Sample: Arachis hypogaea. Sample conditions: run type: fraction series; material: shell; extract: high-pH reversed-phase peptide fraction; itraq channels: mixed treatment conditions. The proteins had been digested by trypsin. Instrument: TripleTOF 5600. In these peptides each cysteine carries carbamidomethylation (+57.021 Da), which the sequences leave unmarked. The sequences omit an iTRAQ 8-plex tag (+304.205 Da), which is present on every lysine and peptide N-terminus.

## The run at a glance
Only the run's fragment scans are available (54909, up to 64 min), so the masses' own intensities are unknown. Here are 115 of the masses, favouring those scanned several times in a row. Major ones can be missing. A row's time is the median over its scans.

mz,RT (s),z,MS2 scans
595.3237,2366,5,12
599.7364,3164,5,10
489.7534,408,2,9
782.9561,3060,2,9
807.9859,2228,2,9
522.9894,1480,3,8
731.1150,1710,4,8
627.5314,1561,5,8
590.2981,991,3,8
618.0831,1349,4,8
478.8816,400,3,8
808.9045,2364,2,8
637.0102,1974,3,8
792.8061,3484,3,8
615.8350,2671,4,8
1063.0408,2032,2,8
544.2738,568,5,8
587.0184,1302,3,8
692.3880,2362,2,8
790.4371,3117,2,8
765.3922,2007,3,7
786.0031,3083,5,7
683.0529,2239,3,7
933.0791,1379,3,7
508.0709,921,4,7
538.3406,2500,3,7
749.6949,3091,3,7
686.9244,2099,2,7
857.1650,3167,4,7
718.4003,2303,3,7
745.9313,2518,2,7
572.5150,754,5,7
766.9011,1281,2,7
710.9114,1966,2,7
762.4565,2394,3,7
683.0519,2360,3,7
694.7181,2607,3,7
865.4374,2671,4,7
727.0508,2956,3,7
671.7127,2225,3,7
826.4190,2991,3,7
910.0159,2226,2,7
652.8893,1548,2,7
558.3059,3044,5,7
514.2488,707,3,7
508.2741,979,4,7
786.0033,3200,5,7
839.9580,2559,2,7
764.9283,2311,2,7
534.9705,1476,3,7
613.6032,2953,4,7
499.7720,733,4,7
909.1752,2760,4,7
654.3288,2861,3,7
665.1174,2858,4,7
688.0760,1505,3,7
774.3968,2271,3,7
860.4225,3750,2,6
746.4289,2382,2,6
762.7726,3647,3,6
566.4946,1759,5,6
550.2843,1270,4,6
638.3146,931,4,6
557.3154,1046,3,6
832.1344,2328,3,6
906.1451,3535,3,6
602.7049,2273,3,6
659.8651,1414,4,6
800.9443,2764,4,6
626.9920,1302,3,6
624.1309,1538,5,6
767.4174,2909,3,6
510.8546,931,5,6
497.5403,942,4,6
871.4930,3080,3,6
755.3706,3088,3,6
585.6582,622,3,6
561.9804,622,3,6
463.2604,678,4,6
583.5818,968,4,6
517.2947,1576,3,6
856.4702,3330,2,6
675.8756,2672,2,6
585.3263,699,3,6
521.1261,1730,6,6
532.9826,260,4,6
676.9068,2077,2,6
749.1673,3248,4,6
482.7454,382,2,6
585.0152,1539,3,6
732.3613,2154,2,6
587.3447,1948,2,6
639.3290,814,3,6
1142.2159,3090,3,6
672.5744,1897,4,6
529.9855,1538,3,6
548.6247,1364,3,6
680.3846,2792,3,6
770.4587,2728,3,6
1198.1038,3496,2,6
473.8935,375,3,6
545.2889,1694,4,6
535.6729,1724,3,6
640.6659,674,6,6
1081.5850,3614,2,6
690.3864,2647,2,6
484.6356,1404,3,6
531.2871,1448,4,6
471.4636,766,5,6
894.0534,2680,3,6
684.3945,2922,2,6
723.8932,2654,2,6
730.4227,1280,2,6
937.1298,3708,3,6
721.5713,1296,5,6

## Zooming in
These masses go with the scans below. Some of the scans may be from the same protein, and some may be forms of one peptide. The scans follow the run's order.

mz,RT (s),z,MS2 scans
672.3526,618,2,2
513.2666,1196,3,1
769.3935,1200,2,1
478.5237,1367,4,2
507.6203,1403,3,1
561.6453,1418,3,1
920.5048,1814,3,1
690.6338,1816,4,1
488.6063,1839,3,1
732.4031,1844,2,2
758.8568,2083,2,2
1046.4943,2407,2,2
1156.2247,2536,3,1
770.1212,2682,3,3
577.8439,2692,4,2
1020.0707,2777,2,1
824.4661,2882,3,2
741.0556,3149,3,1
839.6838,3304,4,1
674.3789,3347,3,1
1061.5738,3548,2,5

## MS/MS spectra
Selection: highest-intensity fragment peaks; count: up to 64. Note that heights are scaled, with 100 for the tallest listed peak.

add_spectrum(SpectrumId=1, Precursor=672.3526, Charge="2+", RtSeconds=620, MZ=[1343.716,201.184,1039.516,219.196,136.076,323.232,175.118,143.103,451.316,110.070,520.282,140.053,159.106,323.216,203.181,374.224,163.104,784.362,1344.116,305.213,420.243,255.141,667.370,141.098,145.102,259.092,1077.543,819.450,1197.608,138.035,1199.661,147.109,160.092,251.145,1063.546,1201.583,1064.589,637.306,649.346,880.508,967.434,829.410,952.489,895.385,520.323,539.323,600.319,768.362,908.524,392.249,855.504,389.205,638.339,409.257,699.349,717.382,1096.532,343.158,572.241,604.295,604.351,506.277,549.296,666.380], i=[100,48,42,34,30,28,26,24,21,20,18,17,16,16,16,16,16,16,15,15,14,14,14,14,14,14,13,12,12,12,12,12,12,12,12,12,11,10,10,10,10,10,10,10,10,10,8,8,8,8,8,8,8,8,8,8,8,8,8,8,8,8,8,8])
Explained peaks: 175.118 y1 +R; 549.296 y5; 952.489 y8 +FQQ; 392.249 b1 +S; 539.323 b2 +F; 667.370 b3 +Q; 908.524 b5 +QL; 305.213 tag ion
Best candidate: SFQQLSSSR 90%

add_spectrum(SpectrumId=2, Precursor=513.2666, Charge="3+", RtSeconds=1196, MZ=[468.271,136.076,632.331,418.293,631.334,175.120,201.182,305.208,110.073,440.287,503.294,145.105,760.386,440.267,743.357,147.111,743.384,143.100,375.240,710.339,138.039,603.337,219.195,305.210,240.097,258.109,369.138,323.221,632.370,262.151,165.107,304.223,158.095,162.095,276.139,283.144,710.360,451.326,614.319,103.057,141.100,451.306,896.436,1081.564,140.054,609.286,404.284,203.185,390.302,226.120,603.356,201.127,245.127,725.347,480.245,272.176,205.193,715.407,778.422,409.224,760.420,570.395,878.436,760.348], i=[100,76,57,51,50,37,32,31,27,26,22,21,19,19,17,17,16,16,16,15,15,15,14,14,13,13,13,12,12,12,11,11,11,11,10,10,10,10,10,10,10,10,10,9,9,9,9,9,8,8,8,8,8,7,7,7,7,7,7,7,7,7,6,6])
Explained peaks: 175.120 y1 +R; 262.151 y2 +S; 375.240 y3 +L; 503.294 y4 +Q; 632.331 y5 +E; 760.386 y6 +Q; 468.271 b1 +Y; 631.334 b2 +Y; 778.422 b3 +F; 158.095 y1-NH3; 245.127 y2-NH3; 614.319 y5-H2O; 743.357 y6-NH3; 440.287 a1; 603.337 a2; 240.097 int(QE-H2O); 258.109 int(QE); 136.076 Imm-Y
Best candidate: YYFQEQLSR 99%

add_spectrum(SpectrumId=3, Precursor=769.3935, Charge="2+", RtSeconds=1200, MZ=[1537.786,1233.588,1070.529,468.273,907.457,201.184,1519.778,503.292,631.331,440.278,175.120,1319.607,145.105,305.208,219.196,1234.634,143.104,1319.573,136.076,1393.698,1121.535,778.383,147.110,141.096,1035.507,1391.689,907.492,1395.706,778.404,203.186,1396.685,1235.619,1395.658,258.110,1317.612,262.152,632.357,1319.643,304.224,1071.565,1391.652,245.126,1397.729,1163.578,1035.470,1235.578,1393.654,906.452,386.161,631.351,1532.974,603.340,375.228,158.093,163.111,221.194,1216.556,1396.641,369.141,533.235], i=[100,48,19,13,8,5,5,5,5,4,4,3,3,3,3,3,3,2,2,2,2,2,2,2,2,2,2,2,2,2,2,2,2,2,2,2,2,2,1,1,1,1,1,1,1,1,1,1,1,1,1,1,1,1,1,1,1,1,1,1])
The same neutral mass as scan 2, at another charge and at about the same time. Shared peaks include scan 2's b1, b2, y1, y2 and y4.
Explained peaks: 175.120 y1 +R; 262.152 y2 +S; 375.228 y3 +L; 503.292 y4 +Q; 907.457 y7 +FQE; 1070.529 y8 +Y; 468.273 b1 +Y; 631.331 b2 +Y; 778.404 b3 +F; 906.452 b4 +Q; 1035.507 b5 +E; 1163.578 b6 +Q; 158.093 y1-NH3; 245.126 y2-NH3; 440.278 a1; 603.340 a2; 1537.786 parent; 533.235 int(FQEQ); 136.076 Imm-Y
Best candidate: YYFQEQLSR 99%

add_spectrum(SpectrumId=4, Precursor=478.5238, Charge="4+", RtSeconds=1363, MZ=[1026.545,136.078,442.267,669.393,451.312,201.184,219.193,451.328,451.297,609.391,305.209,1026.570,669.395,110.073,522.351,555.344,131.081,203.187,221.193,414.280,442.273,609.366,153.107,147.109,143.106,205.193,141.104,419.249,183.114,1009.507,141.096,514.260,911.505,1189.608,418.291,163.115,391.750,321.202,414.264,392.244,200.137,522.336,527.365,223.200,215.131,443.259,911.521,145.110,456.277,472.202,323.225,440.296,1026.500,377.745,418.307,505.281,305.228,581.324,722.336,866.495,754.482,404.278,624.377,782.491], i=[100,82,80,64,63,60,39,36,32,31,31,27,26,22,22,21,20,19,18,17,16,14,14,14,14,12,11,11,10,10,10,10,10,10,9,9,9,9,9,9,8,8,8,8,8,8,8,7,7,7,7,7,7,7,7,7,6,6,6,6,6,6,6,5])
Explained peaks: 451.312 y1 +K; 522.351 y2 +A; 609.391 y3 +S; 442.273 b1 +H; 669.395 b3 +IN; 782.491 b4 +L; 391.750 b4²⁺; 911.521 b5 +E; 1026.545 b6 +D; 1189.608 b7 +Y; 1009.507 b6-NH3; 414.280 a1; 527.365 a2; 754.482 a4; 472.202 int(NLED); 110.073 Imm-H; 136.078 Imm-Y; 305.209 tag ion
Best candidate: HINLEDYISAK 99%

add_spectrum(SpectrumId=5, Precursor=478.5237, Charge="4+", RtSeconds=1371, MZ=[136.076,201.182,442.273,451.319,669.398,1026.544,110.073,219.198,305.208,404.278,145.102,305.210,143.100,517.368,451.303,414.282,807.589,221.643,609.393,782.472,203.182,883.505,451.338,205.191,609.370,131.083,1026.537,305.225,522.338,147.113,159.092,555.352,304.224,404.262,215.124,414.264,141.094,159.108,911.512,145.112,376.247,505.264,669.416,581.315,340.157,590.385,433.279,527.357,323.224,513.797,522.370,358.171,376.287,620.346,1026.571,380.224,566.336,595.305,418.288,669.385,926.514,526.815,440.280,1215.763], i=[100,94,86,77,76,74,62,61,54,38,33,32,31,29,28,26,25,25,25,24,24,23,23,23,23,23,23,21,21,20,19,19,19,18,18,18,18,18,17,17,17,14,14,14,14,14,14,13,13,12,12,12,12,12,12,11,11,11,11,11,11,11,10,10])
Same precursor as scan 4 and at about the same time. Shared peaks include that scan's b1, b3, b5, b6, y1 and y3.
Explained peaks: 451.319 y1 +K; 609.393 y3 +SA; 442.273 b1 +H; 221.643 b1²⁺; 555.352 b2 +I; 669.398 b3 +N; 782.472 b4 +L; 911.512 b5 +E; 1026.544 b6 +D; 595.305 b7²⁺ +Y; 505.264 b6-NH3²⁺; 414.282 a1; 527.357 a2; 110.073 Imm-H; 136.076 Imm-Y; 305.210 tag ion
Best candidate: HINLEDYISAK 99%

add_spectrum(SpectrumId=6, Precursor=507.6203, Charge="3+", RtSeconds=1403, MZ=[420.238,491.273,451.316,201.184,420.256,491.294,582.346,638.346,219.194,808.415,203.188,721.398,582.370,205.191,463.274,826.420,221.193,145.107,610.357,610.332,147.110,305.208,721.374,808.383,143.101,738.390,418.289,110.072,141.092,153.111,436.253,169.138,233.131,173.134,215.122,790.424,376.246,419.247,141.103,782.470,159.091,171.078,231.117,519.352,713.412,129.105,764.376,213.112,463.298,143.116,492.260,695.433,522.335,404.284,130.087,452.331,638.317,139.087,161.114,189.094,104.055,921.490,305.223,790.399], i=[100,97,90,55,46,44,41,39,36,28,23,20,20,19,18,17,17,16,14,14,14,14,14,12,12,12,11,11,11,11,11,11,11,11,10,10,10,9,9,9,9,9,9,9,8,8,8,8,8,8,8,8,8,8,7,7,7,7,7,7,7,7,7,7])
Explained peaks: 451.316 y1 +K; 582.346 y2 +M; 695.433 y3 +L; 782.470 y4 +S; 420.238 b1 +D; 491.273 b2 +A; 638.346 b3 +F; 826.420 b5 +TS; 721.374 b4-H2O; 808.415 b5-H2O; 921.490 b6-H2O; 463.274 a2; 610.357 a3; 104.055 Imm-M; 305.208 tag ion
Best candidate: DAFTSLMK 99%

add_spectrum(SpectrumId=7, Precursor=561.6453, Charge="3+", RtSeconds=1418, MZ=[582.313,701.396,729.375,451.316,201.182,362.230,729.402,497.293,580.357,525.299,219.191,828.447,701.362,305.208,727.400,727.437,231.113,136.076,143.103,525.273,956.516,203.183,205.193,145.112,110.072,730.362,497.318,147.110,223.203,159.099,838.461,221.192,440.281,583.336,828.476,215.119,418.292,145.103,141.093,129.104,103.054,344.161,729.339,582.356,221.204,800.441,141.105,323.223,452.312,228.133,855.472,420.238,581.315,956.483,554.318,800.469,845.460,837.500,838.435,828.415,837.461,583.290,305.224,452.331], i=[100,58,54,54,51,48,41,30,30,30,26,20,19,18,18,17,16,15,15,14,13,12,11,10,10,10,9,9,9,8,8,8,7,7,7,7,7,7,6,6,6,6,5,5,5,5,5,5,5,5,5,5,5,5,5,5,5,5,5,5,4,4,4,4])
Explained peaks: 451.316 y1 +K; 580.357 y2 +E; 727.437 y3 +F; 855.472 y4 +Q; 362.230 b1 +G; 525.299 b2 +Y; 582.313 b3 +G; 729.375 b4 +F; 828.447 b5 +V; 956.516 b6 +Q; 837.461 y4-H2O; 838.461 y4-NH3; 497.293 a2; 554.318 a3; 228.133 int(VQ); 136.076 Imm-Y; 305.208 tag ion
Best candidate: GYGFVQFEK 99%

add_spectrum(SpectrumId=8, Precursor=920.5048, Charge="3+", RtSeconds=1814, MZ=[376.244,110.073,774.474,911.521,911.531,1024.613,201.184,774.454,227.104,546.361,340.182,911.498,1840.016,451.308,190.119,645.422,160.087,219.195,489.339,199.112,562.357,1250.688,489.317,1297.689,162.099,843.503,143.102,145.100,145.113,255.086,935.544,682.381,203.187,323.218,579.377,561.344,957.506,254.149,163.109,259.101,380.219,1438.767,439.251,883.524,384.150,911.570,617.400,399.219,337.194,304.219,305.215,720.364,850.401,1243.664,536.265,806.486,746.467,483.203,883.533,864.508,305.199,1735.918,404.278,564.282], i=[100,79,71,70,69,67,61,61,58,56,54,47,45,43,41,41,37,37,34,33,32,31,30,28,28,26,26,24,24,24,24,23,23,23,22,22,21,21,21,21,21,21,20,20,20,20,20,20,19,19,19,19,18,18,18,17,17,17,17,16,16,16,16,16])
Explained peaks: 579.377 y2 +QK; 935.544 y5 +ENI; 1297.689 y9; 1735.918 y13; 376.244 b1 +A; 489.339 b2 +I; 546.361 b3 +G; 645.422 b4 +V; 774.474 b5 +E; 911.521 b6 +H; 1024.613 b7 +I; 561.344 b8²⁺ +P; 1250.688 b9 +E; 562.357 y2-NH3; 746.467 a5; 883.533 a6; 110.073 Imm-H; 305.215 tag ion
Best candidate: AIGVEHIPELVSSSTENIQK 99%

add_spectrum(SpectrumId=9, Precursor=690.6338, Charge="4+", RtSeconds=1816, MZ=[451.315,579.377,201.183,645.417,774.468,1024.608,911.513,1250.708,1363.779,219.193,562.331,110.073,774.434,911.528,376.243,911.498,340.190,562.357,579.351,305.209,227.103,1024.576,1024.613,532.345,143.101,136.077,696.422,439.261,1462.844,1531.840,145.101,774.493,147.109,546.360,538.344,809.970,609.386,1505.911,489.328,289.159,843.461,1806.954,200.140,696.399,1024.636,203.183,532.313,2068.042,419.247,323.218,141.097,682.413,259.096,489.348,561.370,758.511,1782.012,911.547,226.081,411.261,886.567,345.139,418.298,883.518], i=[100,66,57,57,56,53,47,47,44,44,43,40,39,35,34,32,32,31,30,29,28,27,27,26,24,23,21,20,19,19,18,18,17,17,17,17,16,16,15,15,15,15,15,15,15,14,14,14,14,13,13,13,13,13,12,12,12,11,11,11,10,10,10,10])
The same neutral mass as scan 8, at another charge and at about the same time. Shared peaks include scan 8's b2, b3, b4, b5, b6, b7, b9 and y2.
Explained peaks: 451.315 y1 +K; 579.377 y2 +Q; 376.243 b1 +A; 489.328 b2 +I; 546.360 b3 +G; 645.417 b4 +V; 774.468 b5 +E; 911.528 b6 +H; 1024.608 b7 +I; 1250.708 b9 +PE; 1363.779 b10 +L; 1462.844 b11 +V; 562.357 y2-NH3; 809.970 b13-H2O²⁺; 345.139 int(TEN); 110.073 Imm-H; 305.209 tag ion
Best candidate: AIGVEHIPELVSSSTENIQK 99%

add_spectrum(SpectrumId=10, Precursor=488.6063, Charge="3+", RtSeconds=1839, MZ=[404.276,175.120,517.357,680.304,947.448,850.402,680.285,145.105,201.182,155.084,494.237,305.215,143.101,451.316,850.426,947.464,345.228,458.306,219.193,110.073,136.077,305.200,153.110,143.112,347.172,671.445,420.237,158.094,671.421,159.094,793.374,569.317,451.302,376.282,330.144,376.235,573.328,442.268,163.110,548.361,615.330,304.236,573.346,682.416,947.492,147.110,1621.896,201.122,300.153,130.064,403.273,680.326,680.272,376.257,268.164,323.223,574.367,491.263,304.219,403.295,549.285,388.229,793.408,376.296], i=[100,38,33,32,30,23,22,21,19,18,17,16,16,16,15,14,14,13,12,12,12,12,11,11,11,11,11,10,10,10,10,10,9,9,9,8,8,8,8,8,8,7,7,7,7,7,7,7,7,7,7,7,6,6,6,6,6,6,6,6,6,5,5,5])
Explained peaks: 175.120 y1 +R; 347.172 y3 +GD; 494.237 y4 +F; 680.304 y6 +GE; 793.374 y7 +L; 850.402 y8 +G; 947.464 y9 +P; 404.276 b1 +V; 517.357 b2 +I; 671.445 b4 +PG; 158.094 y1-NH3; 330.144 y3-NH3; 376.282 a1; 305.215 tag ion
Best candidate: VIPGLGEFGDR 99%

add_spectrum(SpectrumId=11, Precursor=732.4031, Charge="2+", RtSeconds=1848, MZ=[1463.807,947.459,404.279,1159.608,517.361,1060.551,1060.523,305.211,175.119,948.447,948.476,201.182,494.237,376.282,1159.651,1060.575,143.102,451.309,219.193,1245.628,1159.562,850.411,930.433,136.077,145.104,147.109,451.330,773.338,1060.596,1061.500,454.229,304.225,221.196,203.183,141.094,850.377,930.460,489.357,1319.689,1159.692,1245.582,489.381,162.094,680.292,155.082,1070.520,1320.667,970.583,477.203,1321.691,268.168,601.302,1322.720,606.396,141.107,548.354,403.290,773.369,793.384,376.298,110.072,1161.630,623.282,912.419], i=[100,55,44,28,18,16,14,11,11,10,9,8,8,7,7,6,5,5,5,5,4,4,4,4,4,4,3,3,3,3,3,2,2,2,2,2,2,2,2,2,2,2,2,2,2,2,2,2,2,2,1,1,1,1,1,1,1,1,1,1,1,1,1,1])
Same neutral mass as scan 10, at another charge and at about the same time. Shared peaks include scan 10's b1, b2, y1, y4, y6, y7, y8 and y9.
Explained peaks: 175.119 y1 +R; 494.237 y4 +FGD; 623.282 y5 +E; 680.292 y6 +G; 793.384 y7 +L; 850.411 y8 +G; 947.459 y9 +P; 1060.551 y10 +I; 404.279 b1 +V; 517.361 b2 +I; 970.583 b7; 477.203 y4-NH3; 930.433 y9-NH3; 376.282 a1; 454.229 int(PGLGE); 601.302 int(PGLGEF); 305.211 tag ion
Best candidate: VIPGLGEFGDR 99%

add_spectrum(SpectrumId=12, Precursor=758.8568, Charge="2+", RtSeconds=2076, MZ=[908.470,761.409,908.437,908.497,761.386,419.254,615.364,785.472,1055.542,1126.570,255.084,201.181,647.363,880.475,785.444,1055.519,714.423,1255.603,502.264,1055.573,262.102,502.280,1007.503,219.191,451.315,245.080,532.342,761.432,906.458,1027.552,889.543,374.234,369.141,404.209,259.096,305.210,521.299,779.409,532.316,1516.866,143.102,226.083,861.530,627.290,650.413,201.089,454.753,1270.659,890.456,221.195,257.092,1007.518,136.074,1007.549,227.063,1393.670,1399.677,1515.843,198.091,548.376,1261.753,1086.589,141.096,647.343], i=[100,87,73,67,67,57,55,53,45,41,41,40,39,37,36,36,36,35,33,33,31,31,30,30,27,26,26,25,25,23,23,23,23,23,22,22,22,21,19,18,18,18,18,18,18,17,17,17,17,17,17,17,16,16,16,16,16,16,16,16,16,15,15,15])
Explained peaks: nothing assigned
Best candidate: no peptide assigned

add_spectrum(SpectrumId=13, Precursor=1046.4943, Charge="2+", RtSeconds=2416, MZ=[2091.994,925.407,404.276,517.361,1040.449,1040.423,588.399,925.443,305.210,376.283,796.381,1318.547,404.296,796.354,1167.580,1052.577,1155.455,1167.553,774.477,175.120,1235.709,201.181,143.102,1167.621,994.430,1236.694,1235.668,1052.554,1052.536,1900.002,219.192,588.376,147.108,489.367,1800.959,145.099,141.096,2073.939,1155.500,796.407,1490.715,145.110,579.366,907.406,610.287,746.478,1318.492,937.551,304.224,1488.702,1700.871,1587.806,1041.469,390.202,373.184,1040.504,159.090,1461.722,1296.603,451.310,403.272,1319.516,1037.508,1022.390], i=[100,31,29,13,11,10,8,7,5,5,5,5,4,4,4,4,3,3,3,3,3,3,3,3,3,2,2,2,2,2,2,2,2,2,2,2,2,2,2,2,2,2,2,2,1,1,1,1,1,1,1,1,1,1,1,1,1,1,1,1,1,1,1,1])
Explained peaks: 175.120 y1 +R; 390.202 y3 +SQ; 610.287 y5 +GY; 796.381 y6 +W; 925.407 y7 +E; 1040.449 y8 +N(+0.98); 1155.455 y9 +D; 1318.547 y10 +Y; 404.276 b1 +V; 517.361 b2 +I; 588.399 b3 +A; 774.477 b4 +W; 937.551 b5 +Y; 1052.577 b6 +D; 1167.580 b7 +N(+0.98); 373.184 y3-NH3; 907.406 y7-H2O; 376.283 a1; 489.367 a2; 746.478 a4; 1037.508 parent-H2O²⁺; 2091.994 parent; 159.090 Imm-W; 305.210 tag ion
Best candidate: VIAWYDN(+0.98)EWGYSQR 99%

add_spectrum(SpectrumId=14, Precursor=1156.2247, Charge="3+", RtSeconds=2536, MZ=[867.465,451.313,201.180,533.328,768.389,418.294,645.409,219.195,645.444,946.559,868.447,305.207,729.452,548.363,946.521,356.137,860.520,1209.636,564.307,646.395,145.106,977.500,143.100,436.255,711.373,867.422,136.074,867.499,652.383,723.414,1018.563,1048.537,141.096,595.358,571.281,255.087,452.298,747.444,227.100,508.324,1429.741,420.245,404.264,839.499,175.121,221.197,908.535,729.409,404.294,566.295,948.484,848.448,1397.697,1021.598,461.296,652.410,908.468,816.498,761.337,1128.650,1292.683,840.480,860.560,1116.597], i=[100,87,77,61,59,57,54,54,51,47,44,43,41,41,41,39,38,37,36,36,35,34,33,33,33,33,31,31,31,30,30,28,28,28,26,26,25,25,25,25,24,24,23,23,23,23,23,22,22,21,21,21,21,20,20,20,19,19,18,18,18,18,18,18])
Explained peaks: 451.313 y1 +K; 595.358 y3 +SG; 652.383 y4 +G; 723.414 y5 +A; 1021.598 y8 +LGQ; 1209.636 y10 +GM; 1429.741 y12 +GY; 436.255 b1 +M; 564.307 b2 +Q; 711.373 b3 +F; 768.389 b4 +G; 867.465 b5 +V; 946.521 b6-H2O; 136.074 Imm-Y; 305.207 tag ion
Best candidate: MQFGVPEESSLGDGLGEGYGMLGQAGSGK 90%

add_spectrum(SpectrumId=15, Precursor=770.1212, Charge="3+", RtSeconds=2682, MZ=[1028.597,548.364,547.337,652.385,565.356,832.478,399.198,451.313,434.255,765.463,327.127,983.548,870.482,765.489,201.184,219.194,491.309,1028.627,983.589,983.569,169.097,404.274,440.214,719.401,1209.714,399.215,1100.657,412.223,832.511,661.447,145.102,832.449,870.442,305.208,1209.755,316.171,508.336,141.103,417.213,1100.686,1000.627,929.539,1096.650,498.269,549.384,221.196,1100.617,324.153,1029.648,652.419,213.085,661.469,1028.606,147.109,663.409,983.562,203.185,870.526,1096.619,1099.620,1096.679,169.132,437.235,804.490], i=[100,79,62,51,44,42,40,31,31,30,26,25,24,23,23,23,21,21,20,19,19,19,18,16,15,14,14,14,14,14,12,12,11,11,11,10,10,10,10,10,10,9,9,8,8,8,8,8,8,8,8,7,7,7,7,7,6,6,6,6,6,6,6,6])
Explained peaks: 451.313 y1 +K; 508.336 y2 +G; 565.356 y3 +G; 652.385 y4 +S; 765.463 y5 +I; 404.274 b1 +V; 491.309 b2 +S; 719.401 b4 +PM; 832.478 b5 +L; 929.539 b6 +P; 1028.606 b7 +V; 804.490 a5; 417.213 int(PAFT); 305.208 tag ion
Best candidate: VSPMLPVPAFTVISGGK 99%
Likely also present: EIPPELILPDNILPK (3+), giving 547.337 b2; 548.364 y2; 661.447 y3; 870.482 b5; 983.562 b6; 1096.650 b7; 1100.657 y7

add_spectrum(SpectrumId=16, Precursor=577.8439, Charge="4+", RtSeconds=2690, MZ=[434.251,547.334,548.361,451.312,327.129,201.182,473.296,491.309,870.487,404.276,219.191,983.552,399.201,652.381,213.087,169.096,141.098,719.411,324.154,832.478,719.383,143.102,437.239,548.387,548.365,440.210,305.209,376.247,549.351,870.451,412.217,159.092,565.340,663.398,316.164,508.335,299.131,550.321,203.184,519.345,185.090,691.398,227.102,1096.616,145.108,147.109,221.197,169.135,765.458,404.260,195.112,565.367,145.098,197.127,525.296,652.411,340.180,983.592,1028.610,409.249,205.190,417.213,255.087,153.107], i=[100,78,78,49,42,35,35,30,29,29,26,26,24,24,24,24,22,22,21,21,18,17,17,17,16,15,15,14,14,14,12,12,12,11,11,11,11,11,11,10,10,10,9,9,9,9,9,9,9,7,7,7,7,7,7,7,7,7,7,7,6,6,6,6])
The same neutral mass as scan 15, at another charge and at about the same time. Shared peaks include scan 15's b4, b5, b7, y1, y2, y3, y4 and y5.
Explained peaks: 451.312 y1 +K; 508.335 y2 +G; 565.367 y3 +G; 652.381 y4 +S; 765.458 y5 +I; 404.276 b1 +V; 491.309 b2 +S; 719.411 b4 +PM; 832.478 b5 +L; 1028.610 b7 +PV; 473.296 b2-H2O; 305.209 tag ion
Best candidate: VSPMLPVPAFTVISGGK 90%

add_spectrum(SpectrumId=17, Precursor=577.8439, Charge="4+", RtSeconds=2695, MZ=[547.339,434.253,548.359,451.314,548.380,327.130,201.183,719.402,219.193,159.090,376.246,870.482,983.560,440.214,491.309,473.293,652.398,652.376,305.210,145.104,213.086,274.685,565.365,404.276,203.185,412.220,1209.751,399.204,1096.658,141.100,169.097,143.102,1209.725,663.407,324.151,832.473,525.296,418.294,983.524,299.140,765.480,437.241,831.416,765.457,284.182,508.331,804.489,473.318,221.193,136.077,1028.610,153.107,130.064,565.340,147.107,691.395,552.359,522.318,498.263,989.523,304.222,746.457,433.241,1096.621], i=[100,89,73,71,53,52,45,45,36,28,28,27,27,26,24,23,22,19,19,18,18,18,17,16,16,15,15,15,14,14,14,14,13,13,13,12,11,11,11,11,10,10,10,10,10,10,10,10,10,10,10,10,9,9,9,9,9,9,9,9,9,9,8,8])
Same precursor as scan 16 and at about the same time. The peaks in common include that scan's b1, b2, b4, b5, b7, y1, y2 and y3.
Explained peaks: 451.314 y1 +K; 508.331 y2 +G; 565.365 y3 +G; 652.398 y4 +S; 765.480 y5 +I; 404.276 b1 +V; 491.309 b2 +S; 719.402 b4 +PM; 832.473 b5 +L; 1028.610 b7 +PV; 473.293 b2-H2O; 804.489 a5; 305.210 tag ion
Best candidate: VSPMLPVPAFTVISGGK 90%

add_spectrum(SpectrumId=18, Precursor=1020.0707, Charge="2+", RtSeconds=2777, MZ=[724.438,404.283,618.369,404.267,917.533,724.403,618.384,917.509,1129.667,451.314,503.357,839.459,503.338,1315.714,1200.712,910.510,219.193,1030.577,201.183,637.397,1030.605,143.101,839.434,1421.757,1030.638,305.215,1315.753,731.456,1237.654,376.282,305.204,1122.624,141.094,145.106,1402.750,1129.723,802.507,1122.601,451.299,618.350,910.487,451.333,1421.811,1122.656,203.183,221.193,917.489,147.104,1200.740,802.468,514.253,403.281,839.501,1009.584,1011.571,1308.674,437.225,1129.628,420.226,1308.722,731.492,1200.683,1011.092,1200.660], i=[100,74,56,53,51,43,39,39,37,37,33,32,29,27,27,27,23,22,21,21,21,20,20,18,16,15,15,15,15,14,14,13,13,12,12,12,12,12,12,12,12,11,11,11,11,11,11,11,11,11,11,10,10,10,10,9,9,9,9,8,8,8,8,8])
Explained peaks: 451.314 y1 +K; 637.397 y2 +W; 724.438 y3 +S; 839.459 y4 +N(+0.98); 910.487 y5 +A; 1122.656 y7 +IV; 1237.654 y8 +D; 1308.722 y9 +A; 1421.811 y10 +L; 404.283 b1 +V; 503.357 b2 +V; 618.369 b3 +D; 731.456 b4 +L; 802.507 b5 +A; 917.533 b6 +D; 1030.605 b7 +I; 1129.667 b8 +V; 1200.712 b9 +A; 1315.753 b10 +N(+0.98); 1402.750 b11 +S; 376.282 a1; 1011.092 parent-H2O²⁺; 1011.571 parent-NH3²⁺; 305.215 tag ion
Best candidate: VVDLADIVAN(+0.98)SWK 99%

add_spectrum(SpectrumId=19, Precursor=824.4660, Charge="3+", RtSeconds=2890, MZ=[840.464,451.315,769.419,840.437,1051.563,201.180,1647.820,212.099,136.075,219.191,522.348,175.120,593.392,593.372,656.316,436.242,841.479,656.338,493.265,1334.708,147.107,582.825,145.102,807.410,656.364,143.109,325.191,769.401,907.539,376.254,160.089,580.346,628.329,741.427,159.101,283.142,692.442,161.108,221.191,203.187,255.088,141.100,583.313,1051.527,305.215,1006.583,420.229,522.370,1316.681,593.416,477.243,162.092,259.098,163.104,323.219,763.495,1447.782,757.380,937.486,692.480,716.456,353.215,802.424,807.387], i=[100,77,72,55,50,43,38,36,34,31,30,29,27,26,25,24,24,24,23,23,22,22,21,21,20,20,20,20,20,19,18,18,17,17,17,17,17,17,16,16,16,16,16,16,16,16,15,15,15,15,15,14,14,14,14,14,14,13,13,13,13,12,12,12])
Explained peaks: 451.315 y1 +K; 522.348 y2 +A; 593.392 y3 +A; 763.495 y5 +AV; 907.539 y7 +GS; 493.265 b2 +MG; 656.338 b3 +Y; 769.419 b4 +I; 840.464 b5 +A; 1051.563 b7 +PN; 1334.708 b10-H2O; 1447.782 b11-H2O; 741.427 a4; 283.142 int(APN); 136.075 Imm-Y
Best candidate: MGYIAPNLSTIVGSAVAAK 99%

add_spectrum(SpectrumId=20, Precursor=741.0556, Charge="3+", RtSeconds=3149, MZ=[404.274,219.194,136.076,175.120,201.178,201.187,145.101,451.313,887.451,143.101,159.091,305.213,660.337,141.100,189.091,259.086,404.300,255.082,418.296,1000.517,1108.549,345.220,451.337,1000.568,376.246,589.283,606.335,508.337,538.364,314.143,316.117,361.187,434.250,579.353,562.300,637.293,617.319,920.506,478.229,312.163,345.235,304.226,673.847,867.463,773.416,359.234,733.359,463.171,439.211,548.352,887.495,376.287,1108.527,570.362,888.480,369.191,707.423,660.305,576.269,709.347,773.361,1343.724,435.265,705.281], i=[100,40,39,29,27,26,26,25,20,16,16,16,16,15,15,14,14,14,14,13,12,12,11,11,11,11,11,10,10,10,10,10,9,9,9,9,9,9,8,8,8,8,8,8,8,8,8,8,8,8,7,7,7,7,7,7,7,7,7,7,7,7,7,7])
Explained peaks: 175.120 y1 +R; 345.220 y3 +LG; 589.283 y5 +ED; 660.337 y6 +A; 773.416 y7 +L; 887.451 y8 +N; 1000.517 y9 +L; 404.274 b1 +V; 1108.549 b7; 570.362 b3-H2O; 376.287 a1; 705.281 int(PSYDNQ); 136.076 Imm-Y; 305.213 tag ion
Best candidate: VPSYDNQLLNLAEDLGR 99%

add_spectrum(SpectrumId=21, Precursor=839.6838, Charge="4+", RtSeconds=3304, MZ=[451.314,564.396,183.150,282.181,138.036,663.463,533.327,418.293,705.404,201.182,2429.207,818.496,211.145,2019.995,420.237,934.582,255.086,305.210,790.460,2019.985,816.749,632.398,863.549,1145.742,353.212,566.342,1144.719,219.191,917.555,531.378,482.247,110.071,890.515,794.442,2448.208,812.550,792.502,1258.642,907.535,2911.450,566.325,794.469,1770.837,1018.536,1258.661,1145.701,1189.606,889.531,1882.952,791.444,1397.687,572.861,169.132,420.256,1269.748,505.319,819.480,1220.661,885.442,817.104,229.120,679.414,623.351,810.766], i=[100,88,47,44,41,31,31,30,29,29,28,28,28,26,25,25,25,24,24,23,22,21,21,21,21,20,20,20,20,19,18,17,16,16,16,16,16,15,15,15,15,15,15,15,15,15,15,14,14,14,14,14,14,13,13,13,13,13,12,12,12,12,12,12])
Explained peaks: 451.314 y1 +K; 566.342 y2 +D; 679.414 y3 +L; 794.442 y4 +D; 907.535 y5 +I; 418.293 b1 +I; 505.319 b2 +S; 705.404 b4 +EA; 818.496 b5 +L; 917.555 b6 +V; 1220.661 b9 +GMD; 889.531 y5-H2O; 890.515 y5-NH3; 305.210 tag ion
Best candidate: ISEALVGMDPTLQSQIDQAM(+15.99)IDLDK 70% or ISEALVGM(+15.99)DPTLQSQIDQAMIDLDK 20%
Same sequence; the site is what is uncertain.

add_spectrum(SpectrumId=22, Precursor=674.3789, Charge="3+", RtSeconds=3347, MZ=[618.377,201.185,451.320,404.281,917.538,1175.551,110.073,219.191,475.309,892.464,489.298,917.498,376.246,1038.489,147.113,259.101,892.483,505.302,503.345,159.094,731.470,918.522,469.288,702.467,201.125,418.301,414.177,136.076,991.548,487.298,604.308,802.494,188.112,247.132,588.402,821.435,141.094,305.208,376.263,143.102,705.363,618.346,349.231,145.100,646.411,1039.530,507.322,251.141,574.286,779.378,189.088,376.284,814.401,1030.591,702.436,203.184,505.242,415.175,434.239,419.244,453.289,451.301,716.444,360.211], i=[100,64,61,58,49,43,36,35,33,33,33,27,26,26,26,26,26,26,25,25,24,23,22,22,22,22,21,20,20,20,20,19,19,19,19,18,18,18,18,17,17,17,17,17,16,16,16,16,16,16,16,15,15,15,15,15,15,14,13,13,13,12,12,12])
Against scan 18, this peptide measures about 18.01 Da lighter. The peaks in common include that scan's b1, b2, b3, b4, b5, b6, b7 and y1. Moved by the same mass: that scan's y4 to 821.435, y5 to 892.483.
Explained peaks: 451.320 y1 +K; 821.435 y4 +N(-17.03)SW; 892.483 y5 +A; 991.548 y6 +V; 404.281 b1 +V; 503.345 b2 +V; 618.377 b3 +D; 731.470 b4 +L; 802.494 b5 +A; 917.538 b6 +D; 1030.591 b7 +I; 376.284 a1; 159.094 Imm-W
Best candidate: VVDLADIVAN(-17.03)SWK 70%

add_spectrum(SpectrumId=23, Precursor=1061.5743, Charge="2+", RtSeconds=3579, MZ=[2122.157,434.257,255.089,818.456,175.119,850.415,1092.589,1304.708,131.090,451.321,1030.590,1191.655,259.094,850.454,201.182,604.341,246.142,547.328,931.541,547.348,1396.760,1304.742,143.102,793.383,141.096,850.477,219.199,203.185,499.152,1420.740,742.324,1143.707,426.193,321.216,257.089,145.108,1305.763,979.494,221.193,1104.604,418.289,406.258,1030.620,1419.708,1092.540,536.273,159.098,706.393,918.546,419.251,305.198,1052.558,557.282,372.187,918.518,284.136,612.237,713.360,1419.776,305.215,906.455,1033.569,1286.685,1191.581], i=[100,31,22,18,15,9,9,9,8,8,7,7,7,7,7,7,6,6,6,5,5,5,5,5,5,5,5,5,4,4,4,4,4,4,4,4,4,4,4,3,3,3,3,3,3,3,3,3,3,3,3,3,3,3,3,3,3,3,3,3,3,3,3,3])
Explained peaks: 175.119 y1 +R; 536.273 y4 +FVD; 850.454 y8; 979.494 y9 +E; 1092.589 y10 +I; 1191.655 y11 +V; 1304.708 y12 +L; 1419.776 y13 +D; 434.257 b1 +E; 547.348 b2 +L; 818.456 b5 +GVD; 931.541 b6 +L; 1030.620 b7 +V; 1143.707 b8 +I; 372.187 y3-NH3; 1286.685 y12-H2O; 406.258 a1; 305.215 tag ion
Best candidate: ELGVDLVIEGTGVFVDR 99%

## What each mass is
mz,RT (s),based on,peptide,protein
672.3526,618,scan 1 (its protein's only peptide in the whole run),SFQQLSSSR,RanBD1 domain-containing protein (A0A445CIJ3) (rests on one peptide)
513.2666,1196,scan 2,YYFQEQLSR,Gamma carbonic anhydrase 1 (A0A444YWV3)
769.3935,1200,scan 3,YYFQEQLSR,Gamma carbonic anhydrase 1 (A0A444YWV3)
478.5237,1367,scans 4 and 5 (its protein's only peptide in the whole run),HINLEDYISAK,Amidase domain-containing protein (A0A444ZUG5) (rests on one peptide)
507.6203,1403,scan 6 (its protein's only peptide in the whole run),DAFTSLMK,Isopenicillin N synthase-like Fe(2+) 2OG dioxygenase domain-containing protein (A0A445BZZ1) (rests on one peptide)
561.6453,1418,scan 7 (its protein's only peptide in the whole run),GYGFVQFEK,Polyadenylate-binding protein (A0A444XTB3) (rests on one peptide)
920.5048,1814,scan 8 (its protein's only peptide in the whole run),AIGVEHIPELVSSSTENIQK,a variant or close relative of Protein-L-isoaspartate O-methyltransferase (A0A445AT92) (rests on one peptide)
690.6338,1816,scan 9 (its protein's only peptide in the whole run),AIGVEHIPELVSSSTENIQK,a variant or close relative of Protein-L-isoaspartate O-methyltransferase (A0A445AT92) (rests on one peptide)
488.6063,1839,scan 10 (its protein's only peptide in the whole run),VIPGLGEFGDR,Uridine kinase (A0A444YSR8) (rests on one peptide)
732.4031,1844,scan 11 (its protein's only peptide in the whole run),VIPGLGEFGDR,Uridine kinase (A0A444YSR8) (rests on one peptide)
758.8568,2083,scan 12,no label,-
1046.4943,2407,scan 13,VIAWYDN(+0.98)EWGYSQR,Glyceraldehyde-3-phosphate dehydrogenase (F8UX79)
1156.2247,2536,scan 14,MQFGVPEESSLGDGLGEGYGMLGQAGSGK,Nop domain-containing protein (A0A444XYP2)
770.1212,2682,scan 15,VSPMLPVPAFTVISGGK,phosphopyruvate hydratase (A0A445C2U0)
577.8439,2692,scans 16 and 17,VSPMLPVPAFTVISGGK,phosphopyruvate hydratase (A0A445C2U0)
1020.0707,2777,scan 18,VVDLADIVAN(+0.98)SWK,Glyceraldehyde-3-phosphate dehydrogenase (F8UX79)
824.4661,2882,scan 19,MGYIAPNLSTIVGSAVAAK,Nop domain-containing protein (A0A444XYP2)
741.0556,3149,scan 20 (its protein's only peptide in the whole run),VPSYDNQLLNLAEDLGR,"alpha-1,2-Mannosidase (A0A444XPQ6) (rests on one peptide)"
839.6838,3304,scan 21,ISEALVGMDPTLQSQIDQAM(+15.99)IDLDK (site uncertain),phosphopyruvate hydratase (A0A445C2U0)
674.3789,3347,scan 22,VVDLADIVAN(-17.03)SWK (uncertain),"Glyceraldehyde-3-phosphate dehydrogenase (F8UX79), if the peptide is right"
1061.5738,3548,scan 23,ELGVDLVIEGTGVFVDR,Glyceraldehyde-3-phosphate dehydrogenase (F8UX79)

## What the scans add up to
- Scans 13, 18 and 23: 3 peptides of Glyceraldehyde-3-phosphate dehydrogenase (F8UX79). These scans cover residues 158-174 and 379-405 of its 405 residues. Scan 22 may belong here too.
- Scans 14 and 19: 2 peptides of Nop domain-containing protein (Ahy_B08g089716, A0A444XYP2). These scans cover residues 214-232 and 380-408 of its 634 residues.
- Scans 15, 16, 17 and 21: 2 peptides of phosphopyruvate hydratase (Ahy_A07g031090, A0A445C2U0). These scans cover residues 117-141 and 203-219 of its 500 residues.